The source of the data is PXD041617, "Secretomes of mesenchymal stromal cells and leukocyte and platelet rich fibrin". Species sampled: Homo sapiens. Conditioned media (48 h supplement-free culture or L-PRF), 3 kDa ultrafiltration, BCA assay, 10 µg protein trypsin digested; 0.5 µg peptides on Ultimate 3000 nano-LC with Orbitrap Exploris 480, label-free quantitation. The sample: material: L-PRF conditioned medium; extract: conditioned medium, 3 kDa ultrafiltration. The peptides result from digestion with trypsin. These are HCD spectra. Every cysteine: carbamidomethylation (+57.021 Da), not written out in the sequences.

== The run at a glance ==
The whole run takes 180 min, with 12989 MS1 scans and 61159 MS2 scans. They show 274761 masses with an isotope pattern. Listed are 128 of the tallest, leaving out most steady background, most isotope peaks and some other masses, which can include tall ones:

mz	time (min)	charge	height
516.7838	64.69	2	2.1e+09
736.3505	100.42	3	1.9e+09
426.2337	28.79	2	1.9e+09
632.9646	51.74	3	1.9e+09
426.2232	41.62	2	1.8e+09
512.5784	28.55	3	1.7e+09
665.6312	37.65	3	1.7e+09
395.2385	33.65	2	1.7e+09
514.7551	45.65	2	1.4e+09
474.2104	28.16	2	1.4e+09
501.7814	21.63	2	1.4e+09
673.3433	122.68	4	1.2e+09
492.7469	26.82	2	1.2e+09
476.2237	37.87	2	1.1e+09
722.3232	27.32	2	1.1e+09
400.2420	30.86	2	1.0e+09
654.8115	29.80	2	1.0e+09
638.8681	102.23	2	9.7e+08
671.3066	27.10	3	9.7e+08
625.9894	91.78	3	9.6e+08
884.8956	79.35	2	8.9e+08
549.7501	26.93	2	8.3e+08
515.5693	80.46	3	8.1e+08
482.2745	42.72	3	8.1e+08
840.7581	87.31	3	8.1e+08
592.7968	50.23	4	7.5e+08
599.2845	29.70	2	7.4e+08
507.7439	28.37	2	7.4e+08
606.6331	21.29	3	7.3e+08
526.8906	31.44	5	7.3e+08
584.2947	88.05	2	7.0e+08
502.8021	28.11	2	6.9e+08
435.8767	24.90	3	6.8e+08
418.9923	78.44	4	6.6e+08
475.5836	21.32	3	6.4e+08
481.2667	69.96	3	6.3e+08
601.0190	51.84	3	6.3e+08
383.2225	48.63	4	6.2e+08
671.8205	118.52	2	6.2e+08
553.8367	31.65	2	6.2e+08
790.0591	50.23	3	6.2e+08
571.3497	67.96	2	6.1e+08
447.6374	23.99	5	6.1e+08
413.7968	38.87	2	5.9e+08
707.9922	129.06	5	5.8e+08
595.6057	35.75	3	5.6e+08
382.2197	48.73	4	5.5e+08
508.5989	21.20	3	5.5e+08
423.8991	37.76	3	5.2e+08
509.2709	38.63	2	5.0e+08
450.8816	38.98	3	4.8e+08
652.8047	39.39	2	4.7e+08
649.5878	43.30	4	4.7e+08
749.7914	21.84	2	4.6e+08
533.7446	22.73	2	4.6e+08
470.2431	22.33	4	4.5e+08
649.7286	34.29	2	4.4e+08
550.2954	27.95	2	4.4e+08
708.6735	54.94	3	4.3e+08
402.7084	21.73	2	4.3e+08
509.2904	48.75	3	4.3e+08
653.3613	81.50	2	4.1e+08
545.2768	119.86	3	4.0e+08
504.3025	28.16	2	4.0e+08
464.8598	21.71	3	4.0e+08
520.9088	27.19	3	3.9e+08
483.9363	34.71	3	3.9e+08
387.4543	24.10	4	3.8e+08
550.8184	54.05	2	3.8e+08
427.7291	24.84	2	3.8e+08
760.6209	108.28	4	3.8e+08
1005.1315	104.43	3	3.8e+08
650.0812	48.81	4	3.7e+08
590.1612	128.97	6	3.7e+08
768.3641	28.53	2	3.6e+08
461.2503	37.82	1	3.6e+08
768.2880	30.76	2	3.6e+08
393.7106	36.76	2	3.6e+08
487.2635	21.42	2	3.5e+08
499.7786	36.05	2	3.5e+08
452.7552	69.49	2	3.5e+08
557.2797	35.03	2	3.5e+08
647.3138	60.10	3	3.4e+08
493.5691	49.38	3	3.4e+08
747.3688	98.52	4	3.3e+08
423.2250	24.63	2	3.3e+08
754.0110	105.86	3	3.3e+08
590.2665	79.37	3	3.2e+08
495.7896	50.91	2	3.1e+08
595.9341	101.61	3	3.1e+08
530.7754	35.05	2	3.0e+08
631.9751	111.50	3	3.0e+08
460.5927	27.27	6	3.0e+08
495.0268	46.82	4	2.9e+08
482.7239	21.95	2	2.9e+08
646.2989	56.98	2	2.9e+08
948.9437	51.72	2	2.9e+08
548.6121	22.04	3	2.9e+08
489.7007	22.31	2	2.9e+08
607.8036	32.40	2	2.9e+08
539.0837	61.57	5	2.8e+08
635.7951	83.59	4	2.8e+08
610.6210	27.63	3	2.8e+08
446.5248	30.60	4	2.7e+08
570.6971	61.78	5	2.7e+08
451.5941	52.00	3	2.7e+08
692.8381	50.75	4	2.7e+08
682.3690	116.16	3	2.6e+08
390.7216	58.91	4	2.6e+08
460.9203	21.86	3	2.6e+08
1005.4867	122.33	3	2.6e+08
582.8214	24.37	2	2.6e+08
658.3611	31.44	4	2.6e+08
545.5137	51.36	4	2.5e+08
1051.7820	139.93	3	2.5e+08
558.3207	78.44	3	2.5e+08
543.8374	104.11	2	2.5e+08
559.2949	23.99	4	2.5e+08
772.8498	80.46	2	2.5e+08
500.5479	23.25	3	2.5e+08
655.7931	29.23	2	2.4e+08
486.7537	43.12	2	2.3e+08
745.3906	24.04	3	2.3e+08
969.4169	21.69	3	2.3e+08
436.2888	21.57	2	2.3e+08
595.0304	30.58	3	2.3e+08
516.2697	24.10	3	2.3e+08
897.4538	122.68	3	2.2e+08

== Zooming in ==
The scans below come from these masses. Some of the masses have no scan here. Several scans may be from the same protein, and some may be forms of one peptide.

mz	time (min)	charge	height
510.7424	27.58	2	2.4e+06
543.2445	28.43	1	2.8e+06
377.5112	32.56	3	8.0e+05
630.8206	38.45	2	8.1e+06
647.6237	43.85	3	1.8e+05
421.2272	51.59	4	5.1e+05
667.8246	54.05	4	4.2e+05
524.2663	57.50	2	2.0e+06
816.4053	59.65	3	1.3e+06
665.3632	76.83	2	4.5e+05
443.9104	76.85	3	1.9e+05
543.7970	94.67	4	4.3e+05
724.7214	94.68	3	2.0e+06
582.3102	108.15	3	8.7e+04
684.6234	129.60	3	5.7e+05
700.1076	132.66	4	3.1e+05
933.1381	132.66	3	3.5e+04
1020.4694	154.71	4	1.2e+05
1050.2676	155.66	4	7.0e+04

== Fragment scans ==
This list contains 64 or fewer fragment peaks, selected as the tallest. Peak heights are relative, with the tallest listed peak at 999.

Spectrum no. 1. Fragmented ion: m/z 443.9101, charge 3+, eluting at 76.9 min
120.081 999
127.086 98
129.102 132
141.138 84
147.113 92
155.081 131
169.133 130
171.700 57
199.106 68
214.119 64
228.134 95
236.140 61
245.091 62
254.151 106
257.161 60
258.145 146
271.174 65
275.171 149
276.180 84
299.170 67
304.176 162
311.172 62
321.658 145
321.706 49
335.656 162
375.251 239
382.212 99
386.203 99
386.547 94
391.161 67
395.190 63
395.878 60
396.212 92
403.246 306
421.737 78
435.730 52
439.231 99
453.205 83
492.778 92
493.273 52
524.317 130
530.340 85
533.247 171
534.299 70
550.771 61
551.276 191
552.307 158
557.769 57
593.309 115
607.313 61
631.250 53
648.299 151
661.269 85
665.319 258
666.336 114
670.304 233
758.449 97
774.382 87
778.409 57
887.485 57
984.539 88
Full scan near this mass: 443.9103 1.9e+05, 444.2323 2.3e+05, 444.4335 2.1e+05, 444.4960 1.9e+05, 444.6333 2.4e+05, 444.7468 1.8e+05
Peaks accounted for:
- 147.113: y1
- 275.171: y2
- 551.276: y4
- 665.319: y5
- 778.409: y6
- 155.081: b2
- 254.151: b3
- 382.212: b4
- 439.231: b5
- 552.307: b6
- 129.102: y1-18
- 257.161: y2-18
- 258.145: y2-17
- 386.203: y3-18
- 648.299: y5-17
- 236.140: b3-18
- 534.299: b6-18
- 127.086: a2
- 524.317: a6
- 228.134: VQ internal
- 299.170: QGI internal
- 391.161: NFE internal
- 120.081: Imm-F
Top hit: GPVQGIINFEQK
Confidence in the match: 0.99
From: Superoxide dismutase [Cu-Zn] (SOD1, P00441)

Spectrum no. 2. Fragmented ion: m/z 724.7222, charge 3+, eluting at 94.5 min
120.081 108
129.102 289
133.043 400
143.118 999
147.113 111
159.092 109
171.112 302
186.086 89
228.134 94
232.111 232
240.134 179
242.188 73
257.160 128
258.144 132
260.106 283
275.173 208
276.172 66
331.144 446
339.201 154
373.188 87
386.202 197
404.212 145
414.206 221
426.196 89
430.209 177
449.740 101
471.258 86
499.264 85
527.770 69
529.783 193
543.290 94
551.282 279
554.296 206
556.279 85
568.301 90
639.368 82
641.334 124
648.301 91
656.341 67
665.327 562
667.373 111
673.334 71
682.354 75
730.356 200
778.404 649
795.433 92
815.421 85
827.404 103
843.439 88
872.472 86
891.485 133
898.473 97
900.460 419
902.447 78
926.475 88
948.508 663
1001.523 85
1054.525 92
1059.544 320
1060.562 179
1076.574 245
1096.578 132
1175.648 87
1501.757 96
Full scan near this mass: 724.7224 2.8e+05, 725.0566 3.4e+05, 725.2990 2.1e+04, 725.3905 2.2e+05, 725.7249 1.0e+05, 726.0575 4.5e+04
Compared with scan 1, the neutral mass is about 842.44 Da heavier. Shared peaks include that scan's y1, y2, y4, y5 and y6. Moved by the same mass: that scan's b3 to 1096.578 (b11 here).
Peaks accounted for:
- 147.113: y1
- 275.173: y2
- 404.212: y3
- 551.282: y4
- 665.327: y5
- 778.404: y6
- 891.485: y7
- 948.508: y8
- 1076.574: y9
- 1175.648: y10
- 1501.757: y14
- 815.421: y15^2
- 1001.523: y18^2
- 171.112: b2
- 331.144: b3
- 430.209: b4
- 543.290: b5
- 843.439: b8
- 900.460: b9
- 499.264: b10^2
- 1096.578: b11
- 641.334: b13^2
- 129.102: y1-18
- 257.160: y2-18
- 258.144: y2-17
- 386.202: y3-18
- 648.301: y5-17
- 1059.544: y9-17
- 529.783: y9-18^2
- 143.118: a2
- 186.086: QG internal
- 228.134: VQ internal
- 232.111: VC-28 internal
- 242.188: LK internal
- 260.106: VC internal
- 373.188: CVL internal
- 120.081: Imm-F
- 133.043: Imm-C(cam)
Top hit: AVCVLKGDGPVQGIINFEQK
Confidence in the match: 0.99
From: Superoxide dismutase [Cu-Zn] (SOD1, P00441)

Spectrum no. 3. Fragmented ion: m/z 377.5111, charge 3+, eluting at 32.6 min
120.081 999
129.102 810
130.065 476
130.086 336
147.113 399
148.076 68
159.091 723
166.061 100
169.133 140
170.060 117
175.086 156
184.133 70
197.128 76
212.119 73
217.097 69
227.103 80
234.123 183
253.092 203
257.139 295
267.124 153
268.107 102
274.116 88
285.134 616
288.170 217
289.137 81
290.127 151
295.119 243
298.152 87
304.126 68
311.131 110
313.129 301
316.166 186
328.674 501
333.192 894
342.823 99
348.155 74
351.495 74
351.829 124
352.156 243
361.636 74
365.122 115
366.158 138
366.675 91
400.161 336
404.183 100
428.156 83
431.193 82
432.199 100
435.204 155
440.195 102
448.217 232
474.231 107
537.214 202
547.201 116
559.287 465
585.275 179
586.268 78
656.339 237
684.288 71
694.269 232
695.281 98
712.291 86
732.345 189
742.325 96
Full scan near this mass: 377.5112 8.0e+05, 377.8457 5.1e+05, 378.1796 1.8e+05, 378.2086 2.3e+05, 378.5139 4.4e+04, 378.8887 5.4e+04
Peaks accounted for:
- 147.113: y1
- 333.192: y2
- 448.217: y3
- 585.275: y4
- 732.345: y5
- 366.675: y5^2
- 435.204: y6^2
- 129.102: y1-18
- 130.086: y1-17
- 316.166: y2-17
- 431.193: y3-17
- 234.123: a2
- 400.161: FHD internal
- 432.199: FHF internal
- 537.214: HFHD internal
- 120.081: Imm-F
- 159.091: Imm-W
Top hit: NFHFHDWK
Confidence in the match: 0.99
From: Proprotein convertase subtilisin/kexin type 6 (PCSK6, P29122)

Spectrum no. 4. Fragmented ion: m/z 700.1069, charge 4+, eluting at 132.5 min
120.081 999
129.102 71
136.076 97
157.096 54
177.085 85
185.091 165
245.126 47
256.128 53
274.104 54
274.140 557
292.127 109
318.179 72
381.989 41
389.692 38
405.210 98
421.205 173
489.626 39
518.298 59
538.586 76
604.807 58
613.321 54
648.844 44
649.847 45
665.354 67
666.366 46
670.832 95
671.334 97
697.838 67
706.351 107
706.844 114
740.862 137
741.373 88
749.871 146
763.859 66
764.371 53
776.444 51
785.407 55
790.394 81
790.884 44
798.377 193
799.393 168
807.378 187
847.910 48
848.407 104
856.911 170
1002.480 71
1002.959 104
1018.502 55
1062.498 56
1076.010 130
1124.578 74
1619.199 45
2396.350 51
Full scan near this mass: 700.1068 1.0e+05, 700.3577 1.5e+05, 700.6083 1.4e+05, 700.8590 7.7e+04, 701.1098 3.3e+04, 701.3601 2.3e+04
Peaks accounted for:
- 177.085: y2
- 274.140: y3
- 421.205: y4
- 157.096: b4^3
- 776.444: b7
- 1124.578: b10
- 670.832: b12^2
- 706.351: b13^2
- 763.859: b14^2
- 807.378: b15^2
- 538.586: b15^3
- 856.911: b16^2
- 1002.480: b19^2
- 1076.010: b20^2
- 256.128: y3-18
- 697.838: b13-17^2
- 798.377: b15-18^2
- 847.910: b16-18^2
- 848.407: b16-17^2
- 185.091: a2
- 245.126: FP internal
- 274.104: GSE internal
- 292.127: YQ internal
- 318.179: GFL internal
- 405.210: IYQ internal
- 120.081: Imm-F
- 136.076: Imm-Y
- 671.334: b12^2+i
Top hit: DPKKGHIYQGSEADSVFSGFLIFPSA
Confidence in the match: 0.90
From: Complement C1q subcomponent subunit A (C1QA, P02745)

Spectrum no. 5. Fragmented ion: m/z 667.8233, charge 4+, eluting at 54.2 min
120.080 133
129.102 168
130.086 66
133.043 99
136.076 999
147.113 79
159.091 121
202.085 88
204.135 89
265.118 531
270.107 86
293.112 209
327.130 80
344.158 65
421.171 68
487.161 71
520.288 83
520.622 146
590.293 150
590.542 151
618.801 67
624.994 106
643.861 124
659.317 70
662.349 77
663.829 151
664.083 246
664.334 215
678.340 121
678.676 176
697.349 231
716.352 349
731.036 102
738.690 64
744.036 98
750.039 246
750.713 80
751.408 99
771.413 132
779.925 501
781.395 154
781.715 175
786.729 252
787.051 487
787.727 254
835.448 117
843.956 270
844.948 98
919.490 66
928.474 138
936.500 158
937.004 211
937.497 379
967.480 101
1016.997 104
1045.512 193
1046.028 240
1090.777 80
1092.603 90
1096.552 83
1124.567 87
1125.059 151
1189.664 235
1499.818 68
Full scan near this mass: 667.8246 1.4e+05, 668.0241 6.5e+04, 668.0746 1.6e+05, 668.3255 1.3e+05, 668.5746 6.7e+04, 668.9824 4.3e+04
Peaks accounted for:
- 147.113: y1
- 204.135: y2
- 751.408: y13^2
- 779.925: y14^2
- 520.288: y14^3
- 843.956: y15^2
- 937.004: y16^2
- 624.994: y16^3
- 1016.997: y17^2
- 678.340: y17^3
- 1045.512: y18^2
- 697.349: y18^3
- 731.036: y19^3
- 1124.567: y20^2
- 750.039: y20^3
- 293.112: b2
- 421.171: b3
- 129.102: y1-18
- 130.086: y1-17
- 771.413: y14-17^2
- 835.448: y15-17^2
- 928.474: y16-17^2
- 265.118: a2
- 344.158: QGTG internal
- 133.043: Imm-C(cam)
- 136.076: Imm-Y
- 159.091: Imm-W
- 520.622: y14^3+i
- 678.676: y17^3+i
- 937.497: y16^2+i
- 1125.059: y20^2+i
Top hit: YEQGTGCWQGPNRSTTVRLLCGK
Confidence in the match: 0.99
From: Glucosidase 2 subunit beta (PRKCSH, P14314)

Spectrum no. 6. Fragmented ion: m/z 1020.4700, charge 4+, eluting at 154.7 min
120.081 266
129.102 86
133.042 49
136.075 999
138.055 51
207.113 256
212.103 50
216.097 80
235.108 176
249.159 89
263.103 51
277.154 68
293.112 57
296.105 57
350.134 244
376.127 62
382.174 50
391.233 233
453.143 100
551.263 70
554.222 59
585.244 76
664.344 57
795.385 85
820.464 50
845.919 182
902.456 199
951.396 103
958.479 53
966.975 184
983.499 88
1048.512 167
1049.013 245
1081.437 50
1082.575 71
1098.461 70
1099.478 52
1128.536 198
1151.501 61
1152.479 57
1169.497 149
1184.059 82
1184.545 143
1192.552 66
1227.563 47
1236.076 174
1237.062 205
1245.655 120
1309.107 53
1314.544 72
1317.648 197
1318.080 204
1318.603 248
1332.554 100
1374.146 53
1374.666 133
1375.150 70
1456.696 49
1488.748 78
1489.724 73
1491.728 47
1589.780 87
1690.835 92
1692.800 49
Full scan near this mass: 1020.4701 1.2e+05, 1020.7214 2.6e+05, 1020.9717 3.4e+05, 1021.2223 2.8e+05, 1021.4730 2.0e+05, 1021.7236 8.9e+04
Peaks accounted for:
- 391.233: y3
- 551.263: y4
- 664.344: y5
- 820.464: y6
- 983.499: y7
- 1082.575: y8
- 1245.655: y9
- 1374.666: y10
- 1488.748: y11
- 1589.780: y12
- 795.385: y12^2
- 1690.835: y13
- 845.919: y13^2
- 902.456: y14^2
- 966.975: y15^2
- 1048.512: y16^2
- 1128.536: y17^2
- 1192.552: y18^2
- 1236.076: y19^2
- 1374.146: y21^2
- 235.108: b2
- 350.134: b3
- 554.222: b5
- 951.396: b9
- 1098.461: b10
- 1169.497: b11
- 1332.554: b12
- 129.102: y1-18
- 277.154: y2-17
- 958.479: y15-17^2
- 1184.059: y18-17^2
- 1227.563: y19-17^2
- 1309.107: y20-17^2
- 1081.437: b10-17
- 1151.501: b11-18
- 1152.479: b11-17
- 1314.544: b12-18
- 207.113: a2
- 212.103: PN internal
- 216.097: SQ internal
- 263.103: FD internal
- 293.112: YE internal
- 376.127: SQC internal
- 382.174: FAY internal
- 453.143: CYE internal
- 120.081: Imm-F
- 133.042: Imm-C(cam)
- 136.075: Imm-Y
- 1049.013: y16^2+i
Top hit: SFDFGPNGEFAYLYSQCYELTTNEYVYRLCPFK
Confidence in the match: 0.90
From: Glucosidase 2 subunit beta (PRKCSH, P14314)

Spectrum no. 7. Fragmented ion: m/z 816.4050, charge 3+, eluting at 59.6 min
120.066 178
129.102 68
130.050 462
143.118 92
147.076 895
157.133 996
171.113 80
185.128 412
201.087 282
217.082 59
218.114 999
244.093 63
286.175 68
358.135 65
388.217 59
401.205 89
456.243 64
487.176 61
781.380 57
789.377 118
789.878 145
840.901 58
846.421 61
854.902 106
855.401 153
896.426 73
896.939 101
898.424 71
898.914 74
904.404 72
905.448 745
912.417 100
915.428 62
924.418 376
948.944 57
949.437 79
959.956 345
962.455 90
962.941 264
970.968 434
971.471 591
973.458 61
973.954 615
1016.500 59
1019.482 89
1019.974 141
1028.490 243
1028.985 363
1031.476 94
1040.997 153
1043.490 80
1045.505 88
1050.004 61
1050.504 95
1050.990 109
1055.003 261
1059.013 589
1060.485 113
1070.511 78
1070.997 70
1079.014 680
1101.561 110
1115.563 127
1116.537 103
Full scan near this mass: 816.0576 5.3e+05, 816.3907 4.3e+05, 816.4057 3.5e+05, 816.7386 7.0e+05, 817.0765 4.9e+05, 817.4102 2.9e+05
Peaks accounted for:
- 147.076: y1
- 218.114: y2
- 388.217: y4
- 358.135: b4
- 487.176: b5
- 904.404: b9
- 924.418: b19^2
- 973.954: b20^2
- 1059.013: b22^2
- 1115.563: b23^2
- 130.050: y1-17
- 201.087: y2-17
- 1101.561: y22-17^2
- 915.428: b19-18^2
- 1050.004: b22-18^2
- 1050.504: b22-17^2
Top hit: GGNEESTKTGNAGSRLACGVIGIAQ
Confidence in the match: 0.90
From: Superoxide dismutase [Cu-Zn] (SOD1, P00441)

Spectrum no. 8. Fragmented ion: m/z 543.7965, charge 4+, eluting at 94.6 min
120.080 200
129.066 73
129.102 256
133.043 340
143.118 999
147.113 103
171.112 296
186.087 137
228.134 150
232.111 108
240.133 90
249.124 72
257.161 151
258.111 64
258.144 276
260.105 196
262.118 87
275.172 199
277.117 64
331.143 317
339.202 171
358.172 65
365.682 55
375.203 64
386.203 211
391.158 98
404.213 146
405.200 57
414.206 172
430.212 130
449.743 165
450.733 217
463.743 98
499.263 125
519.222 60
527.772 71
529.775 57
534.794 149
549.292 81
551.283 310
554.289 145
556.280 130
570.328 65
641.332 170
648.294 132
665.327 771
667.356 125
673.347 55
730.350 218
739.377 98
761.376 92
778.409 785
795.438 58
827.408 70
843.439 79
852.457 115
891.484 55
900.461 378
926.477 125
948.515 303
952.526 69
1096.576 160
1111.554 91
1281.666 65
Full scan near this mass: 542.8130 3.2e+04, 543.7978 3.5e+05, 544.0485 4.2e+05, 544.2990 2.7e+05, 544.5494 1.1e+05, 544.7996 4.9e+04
Same neutral mass as scan 2, at another charge and at about the same time. The peaks in common include that scan's y1, y2, y3, y4, y5, y6, y7 and y8.
Peaks accounted for:
- 147.113: y1
- 275.172: y2
- 404.213: y3
- 551.283: y4
- 665.327: y5
- 778.409: y6
- 891.484: y7
- 948.515: y8
- 171.112: b2
- 331.143: b3
- 430.212: b4
- 843.439: b8
- 900.461: b9
- 450.733: b9^2
- 499.263: b10^2
- 1096.576: b11
- 1281.666: b13
- 641.332: b13^2
- 129.102: y1-18
- 257.161: y2-18
- 258.144: y2-17
- 386.203: y3-18
- 648.294: y5-17
- 761.376: y6-17
- 143.118: a2
- 186.087: QG internal
- 228.134: VQ internal
- 232.111: VC-28 internal
- 249.124: FE-28 internal
- 258.111: EQ internal
- 260.105: VC internal
- 262.118: NF internal
- 277.117: FE internal
- 358.172: KGDG internal
- 375.203: INF internal
- 391.158: NFE internal
- 519.222: NFEQ internal
- 120.080: Imm-F
- 133.043: Imm-C(cam)
Top hit: AVCVLKGDGPVQGIINFEQK
Confidence in the match: 0.99
From: Superoxide dismutase [Cu-Zn] (SOD1, P00441)

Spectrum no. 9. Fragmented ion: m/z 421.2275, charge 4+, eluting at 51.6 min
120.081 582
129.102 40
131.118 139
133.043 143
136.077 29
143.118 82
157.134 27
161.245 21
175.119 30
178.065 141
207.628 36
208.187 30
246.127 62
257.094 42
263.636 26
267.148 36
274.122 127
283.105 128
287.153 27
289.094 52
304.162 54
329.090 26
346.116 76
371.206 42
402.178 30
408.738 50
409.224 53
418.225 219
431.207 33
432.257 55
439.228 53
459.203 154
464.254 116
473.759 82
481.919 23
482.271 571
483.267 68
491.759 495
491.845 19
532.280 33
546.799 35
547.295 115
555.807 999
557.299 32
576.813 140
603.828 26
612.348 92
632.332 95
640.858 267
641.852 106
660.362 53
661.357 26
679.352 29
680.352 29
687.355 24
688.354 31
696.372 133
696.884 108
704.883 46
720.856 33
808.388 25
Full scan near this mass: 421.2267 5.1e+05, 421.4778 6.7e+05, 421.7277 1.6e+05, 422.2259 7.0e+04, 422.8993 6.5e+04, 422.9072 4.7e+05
Peaks accounted for:
- 432.257: y3
- 660.362: y5
- 408.738: y6^2
- 482.271: y7^2
- 555.807: y8^2
- 612.348: y9^2
- 640.858: y10^2
- 704.883: y11^2
- 274.122: b2
- 402.178: b3
- 459.203: b4
- 129.102: y1-18
- 207.628: y3-18^2
- 473.759: y7-17^2
- 546.799: y8-18^2
- 547.295: y8-17^2
- 603.828: y9-17^2
- 696.372: y11-17^2
- 246.127: a2
- 431.207: a4
- 289.094: CQ internal
- 346.116: CQG internal
- 120.081: Imm-F
- 133.043: Imm-C(cam)
Top hit: LCQGLFFRVEERK
Confidence in the match: 0.99
From: Hypoxia up-regulated protein 1 (HYOU1, Q9Y4L1)

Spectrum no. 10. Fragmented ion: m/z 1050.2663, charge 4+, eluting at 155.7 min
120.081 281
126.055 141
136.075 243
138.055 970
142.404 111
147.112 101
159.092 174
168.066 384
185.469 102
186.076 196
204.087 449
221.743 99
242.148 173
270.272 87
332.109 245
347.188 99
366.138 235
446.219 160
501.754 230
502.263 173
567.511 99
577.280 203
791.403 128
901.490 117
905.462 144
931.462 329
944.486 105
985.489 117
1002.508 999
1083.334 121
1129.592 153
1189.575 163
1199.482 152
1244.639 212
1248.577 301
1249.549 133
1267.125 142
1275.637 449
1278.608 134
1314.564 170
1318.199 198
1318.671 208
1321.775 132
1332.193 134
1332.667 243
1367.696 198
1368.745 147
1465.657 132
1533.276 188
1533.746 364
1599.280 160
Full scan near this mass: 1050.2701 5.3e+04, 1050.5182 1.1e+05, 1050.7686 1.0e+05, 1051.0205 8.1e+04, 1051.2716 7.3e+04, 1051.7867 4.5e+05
Peaks accounted for:
- 147.112: y1
- 347.188: y3
- 577.280: y5
- 791.403: y7
- 905.462: y8
- 1002.508: y9
- 501.754: y9^2
- 1248.577: y11
- 985.489: y26^3
- 242.148: b2
- 901.490: b7
- 1129.592: b9
- 1244.639: b10
- 1189.575: b19^2
- 1275.637: b21^2
- 1332.193: b22^2
- 1367.696: b23^2
- 1533.276: b26^2
- 944.486: b15-18^2
- 1267.125: b21-17^2
- 332.109: SED internal
- 120.081: Imm-F
- 159.092: Imm-W
Top hit: LQQFLRDLDDFQSWLSRTQTAIASEDMPNTLTEAEK
Confidence in the match: 0.90
From: Spectrin beta chain, non-erythrocytic 1 (SPTBN1, Q01082)

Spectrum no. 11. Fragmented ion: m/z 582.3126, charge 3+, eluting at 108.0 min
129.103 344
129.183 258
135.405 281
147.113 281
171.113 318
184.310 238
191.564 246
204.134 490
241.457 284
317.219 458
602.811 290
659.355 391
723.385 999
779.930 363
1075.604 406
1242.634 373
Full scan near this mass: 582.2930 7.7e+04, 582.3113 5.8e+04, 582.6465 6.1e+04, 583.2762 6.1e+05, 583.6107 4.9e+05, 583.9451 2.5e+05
Peaks accounted for:
- 147.113: y1
- 204.134: y2
- 317.219: y3
- 1075.604: y9
- 602.811: y10^2
- 659.355: y11^2
- 723.385: y13^2
- 779.930: y14^2
- 129.103: y1-18
- 171.113: LG internal
Top hit: ADLGALELWRTSDLGK
Confidence in the match: 0.99
From: Sortilin (SORT1, Q99523)

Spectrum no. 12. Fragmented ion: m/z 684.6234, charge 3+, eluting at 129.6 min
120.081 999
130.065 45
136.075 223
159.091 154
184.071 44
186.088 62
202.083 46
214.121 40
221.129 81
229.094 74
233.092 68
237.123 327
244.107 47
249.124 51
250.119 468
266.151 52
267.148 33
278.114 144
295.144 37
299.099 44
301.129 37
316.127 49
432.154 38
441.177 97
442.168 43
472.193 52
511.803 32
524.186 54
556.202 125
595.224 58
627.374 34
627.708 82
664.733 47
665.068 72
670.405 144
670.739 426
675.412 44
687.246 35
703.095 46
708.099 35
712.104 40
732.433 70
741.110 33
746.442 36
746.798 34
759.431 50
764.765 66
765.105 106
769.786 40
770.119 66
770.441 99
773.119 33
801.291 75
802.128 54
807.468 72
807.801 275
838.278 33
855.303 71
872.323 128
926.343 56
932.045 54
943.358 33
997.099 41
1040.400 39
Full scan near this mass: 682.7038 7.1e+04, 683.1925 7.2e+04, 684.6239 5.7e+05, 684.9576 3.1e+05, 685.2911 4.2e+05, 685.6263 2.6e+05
Peaks accounted for:
- 237.123: y2
- 278.114: b2
- 441.177: b3
- 556.202: b4
- 687.246: b5
- 801.291: b6
- 872.323: b7
- 943.358: b8
- 855.303: b7-17
- 926.343: b8-17
- 250.119: a2
- 184.071: NS-18 internal
- 186.088: NA internal
- 202.083: NS internal
- 214.121: NV internal
- 221.129: TF-28 internal
- 229.094: NN internal
- 244.107: GW internal
- 249.124: TF internal
- 301.129: WN internal
- 316.127: NNS internal
- 432.154: DMNA internal
- 472.193: GWNN internal
- 120.081: Imm-F
- 136.075: Imm-Y
- 159.091: Imm-W
Top hit: NYYDMNAANVGWNNSTFA
Confidence in the match: 0.90
From: Macrophage migration inhibitory factor (MIF, P14174)

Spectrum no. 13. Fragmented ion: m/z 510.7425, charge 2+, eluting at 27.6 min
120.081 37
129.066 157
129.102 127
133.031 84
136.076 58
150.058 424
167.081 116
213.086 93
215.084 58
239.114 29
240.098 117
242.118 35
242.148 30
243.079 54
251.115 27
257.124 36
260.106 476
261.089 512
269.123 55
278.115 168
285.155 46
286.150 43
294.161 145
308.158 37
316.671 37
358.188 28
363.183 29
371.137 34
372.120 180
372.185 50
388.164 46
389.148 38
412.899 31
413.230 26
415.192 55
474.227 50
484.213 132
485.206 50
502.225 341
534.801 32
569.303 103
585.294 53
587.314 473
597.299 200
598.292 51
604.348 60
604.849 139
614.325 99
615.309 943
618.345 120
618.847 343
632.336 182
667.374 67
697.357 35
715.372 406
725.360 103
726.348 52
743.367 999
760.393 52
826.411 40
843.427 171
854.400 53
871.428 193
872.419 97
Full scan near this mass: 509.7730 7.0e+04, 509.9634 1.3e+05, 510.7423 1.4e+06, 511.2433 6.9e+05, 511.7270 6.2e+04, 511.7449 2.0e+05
Peaks accounted for:
- 150.058: y1
- 278.115: y2
- 286.150: b2
- 415.192: b3
- 502.225: b4
- 615.309: b5
- 308.158: b5^2
- 743.367: b6
- 372.185: b6^2
- 871.428: b7
- 260.106: y2-18
- 261.089: y2-17
- 388.164: y3-18
- 389.148: y3-17
- 269.123: b2-17
- 484.213: b4-18
- 597.299: b5-18
- 725.360: b6-18
- 363.183: b6-18^2
- 854.400: b7-17
- 474.227: a4
- 587.314: a5
- 715.372: a6
- 843.427: a7
- 242.148: LQ internal
- 257.124: QQ internal
Top hit: ERESLQQM
Confidence in the match: 0.99
From: Glucosidase 2 subunit beta (PRKCSH, P14314)

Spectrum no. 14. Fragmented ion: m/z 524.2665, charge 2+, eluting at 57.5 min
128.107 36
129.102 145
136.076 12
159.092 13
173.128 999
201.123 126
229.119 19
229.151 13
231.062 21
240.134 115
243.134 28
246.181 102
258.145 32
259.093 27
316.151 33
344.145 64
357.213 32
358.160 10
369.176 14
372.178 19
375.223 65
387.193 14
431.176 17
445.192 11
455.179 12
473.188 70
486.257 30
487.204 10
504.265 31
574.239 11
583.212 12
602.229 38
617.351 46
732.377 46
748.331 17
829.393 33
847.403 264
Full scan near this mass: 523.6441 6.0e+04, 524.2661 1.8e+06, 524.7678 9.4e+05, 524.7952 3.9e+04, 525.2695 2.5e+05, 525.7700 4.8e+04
Peaks accounted for:
- 246.181: y2
- 375.223: y3
- 504.265: y4
- 617.351: y5
- 732.377: y6
- 847.403: y7
- 201.123: b2
- 316.151: b3
- 431.176: b4
- 357.213: y3-18
- 486.257: y4-18
- 829.393: y7-18
- 173.128: a2
- 229.119: ID internal
- 231.062: DD internal
- 240.134: EK-18 internal
- 243.134: LE internal
- 258.145: EK internal
- 259.093: EE internal
- 344.145: IDD internal
- 358.160: DLE internal
- 372.178: LEE internal
- 473.188: DDLE internal
- 487.204: DLEE internal
Top hit: SIDDLEEKV
Confidence in the match: 0.99
From: Isoform 3 of Tropomyosin alpha-1 chain (TPM1, P09493-3) (or a close relative)

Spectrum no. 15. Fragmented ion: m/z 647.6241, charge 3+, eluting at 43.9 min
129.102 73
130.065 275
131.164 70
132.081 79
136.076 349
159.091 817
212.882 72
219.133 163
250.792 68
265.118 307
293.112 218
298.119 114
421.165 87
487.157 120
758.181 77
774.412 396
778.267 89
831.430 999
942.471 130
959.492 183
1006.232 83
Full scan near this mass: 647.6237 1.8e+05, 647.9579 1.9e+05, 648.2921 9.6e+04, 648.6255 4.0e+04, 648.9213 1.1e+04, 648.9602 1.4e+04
Peaks accounted for:
- 219.133: y2
- 774.412: y7
- 831.430: y8
- 959.492: y9
- 293.112: b2
- 421.165: b3
- 942.471: y9-17
- 778.267: b7-18
- 265.118: a2
- 136.076: Imm-Y
- 159.091: Imm-W
Top hit: YEQGTGCWQGPNRSTTV
Confidence in the match: 0.90
From: Glucosidase 2 subunit beta (PRKCSH, P14314)

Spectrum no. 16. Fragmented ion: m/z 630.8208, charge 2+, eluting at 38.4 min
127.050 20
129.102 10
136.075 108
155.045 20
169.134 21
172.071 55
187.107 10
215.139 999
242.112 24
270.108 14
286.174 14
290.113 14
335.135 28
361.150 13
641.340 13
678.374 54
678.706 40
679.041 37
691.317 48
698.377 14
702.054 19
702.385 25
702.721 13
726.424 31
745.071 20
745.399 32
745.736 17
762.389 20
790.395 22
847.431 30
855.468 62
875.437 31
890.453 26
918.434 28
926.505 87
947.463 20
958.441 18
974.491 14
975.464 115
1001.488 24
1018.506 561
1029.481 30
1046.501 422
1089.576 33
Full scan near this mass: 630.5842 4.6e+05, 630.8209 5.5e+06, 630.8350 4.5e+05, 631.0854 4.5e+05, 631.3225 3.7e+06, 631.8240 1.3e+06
Peaks accounted for: no assignments
Top hit: none found

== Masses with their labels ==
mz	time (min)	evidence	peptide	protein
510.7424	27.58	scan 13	ERESLQQM	PRKCSH
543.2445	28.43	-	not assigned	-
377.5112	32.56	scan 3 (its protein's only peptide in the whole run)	NFHFHDWK	PCSK6 (rests on one peptide)
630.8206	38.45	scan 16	not assigned	-
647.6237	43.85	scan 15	YEQGTGCWQGPNRSTTV	PRKCSH
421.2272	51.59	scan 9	LCQGLFFRVEERK	HYOU1
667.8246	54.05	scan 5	YEQGTGCWQGPNRSTTVRLLCGK	PRKCSH
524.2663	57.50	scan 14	SIDDLEEKV	TPM1 (or a close relative)
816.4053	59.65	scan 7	GGNEESTKTGNAGSRLACGVIGIAQ	SOD1
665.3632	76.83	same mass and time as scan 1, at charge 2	GPVQGIINFEQK	SOD1
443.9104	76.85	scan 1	GPVQGIINFEQK	SOD1
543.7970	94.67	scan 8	AVCVLKGDGPVQGIINFEQK	SOD1
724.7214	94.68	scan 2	AVCVLKGDGPVQGIINFEQK	SOD1
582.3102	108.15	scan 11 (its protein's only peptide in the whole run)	ADLGALELWRTSDLGK	SORT1 (rests on one peptide)
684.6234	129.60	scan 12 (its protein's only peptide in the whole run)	NYYDMNAANVGWNNSTFA	MIF (rests on one peptide)
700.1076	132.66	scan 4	DPKKGHIYQGSEADSVFSGFLIFPSA	C1QA
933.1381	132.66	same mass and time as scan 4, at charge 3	DPKKGHIYQGSEADSVFSGFLIFPSA	C1QA
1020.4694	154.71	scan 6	SFDFGPNGEFAYLYSQCYELTTNEYVYRLCPFK	PRKCSH
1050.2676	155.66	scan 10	LQQFLRDLDDFQSWLSRTQTAIASEDMPNTLTEAEK	SPTBN1

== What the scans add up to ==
- Scans 1, 2, 7 and 8: 3 peptides of Superoxide dismutase [Cu-Zn] (SOD1, P00441). These scans cover residues 5-24 and 130-154 of its 154 residues.
- Scans 5, 6, 13 and 15: 4 peptides of Glucosidase 2 subunit beta (PRKCSH, P14314). These scans cover residues 123-130, 399-431 and 465-487 of its 528 residues.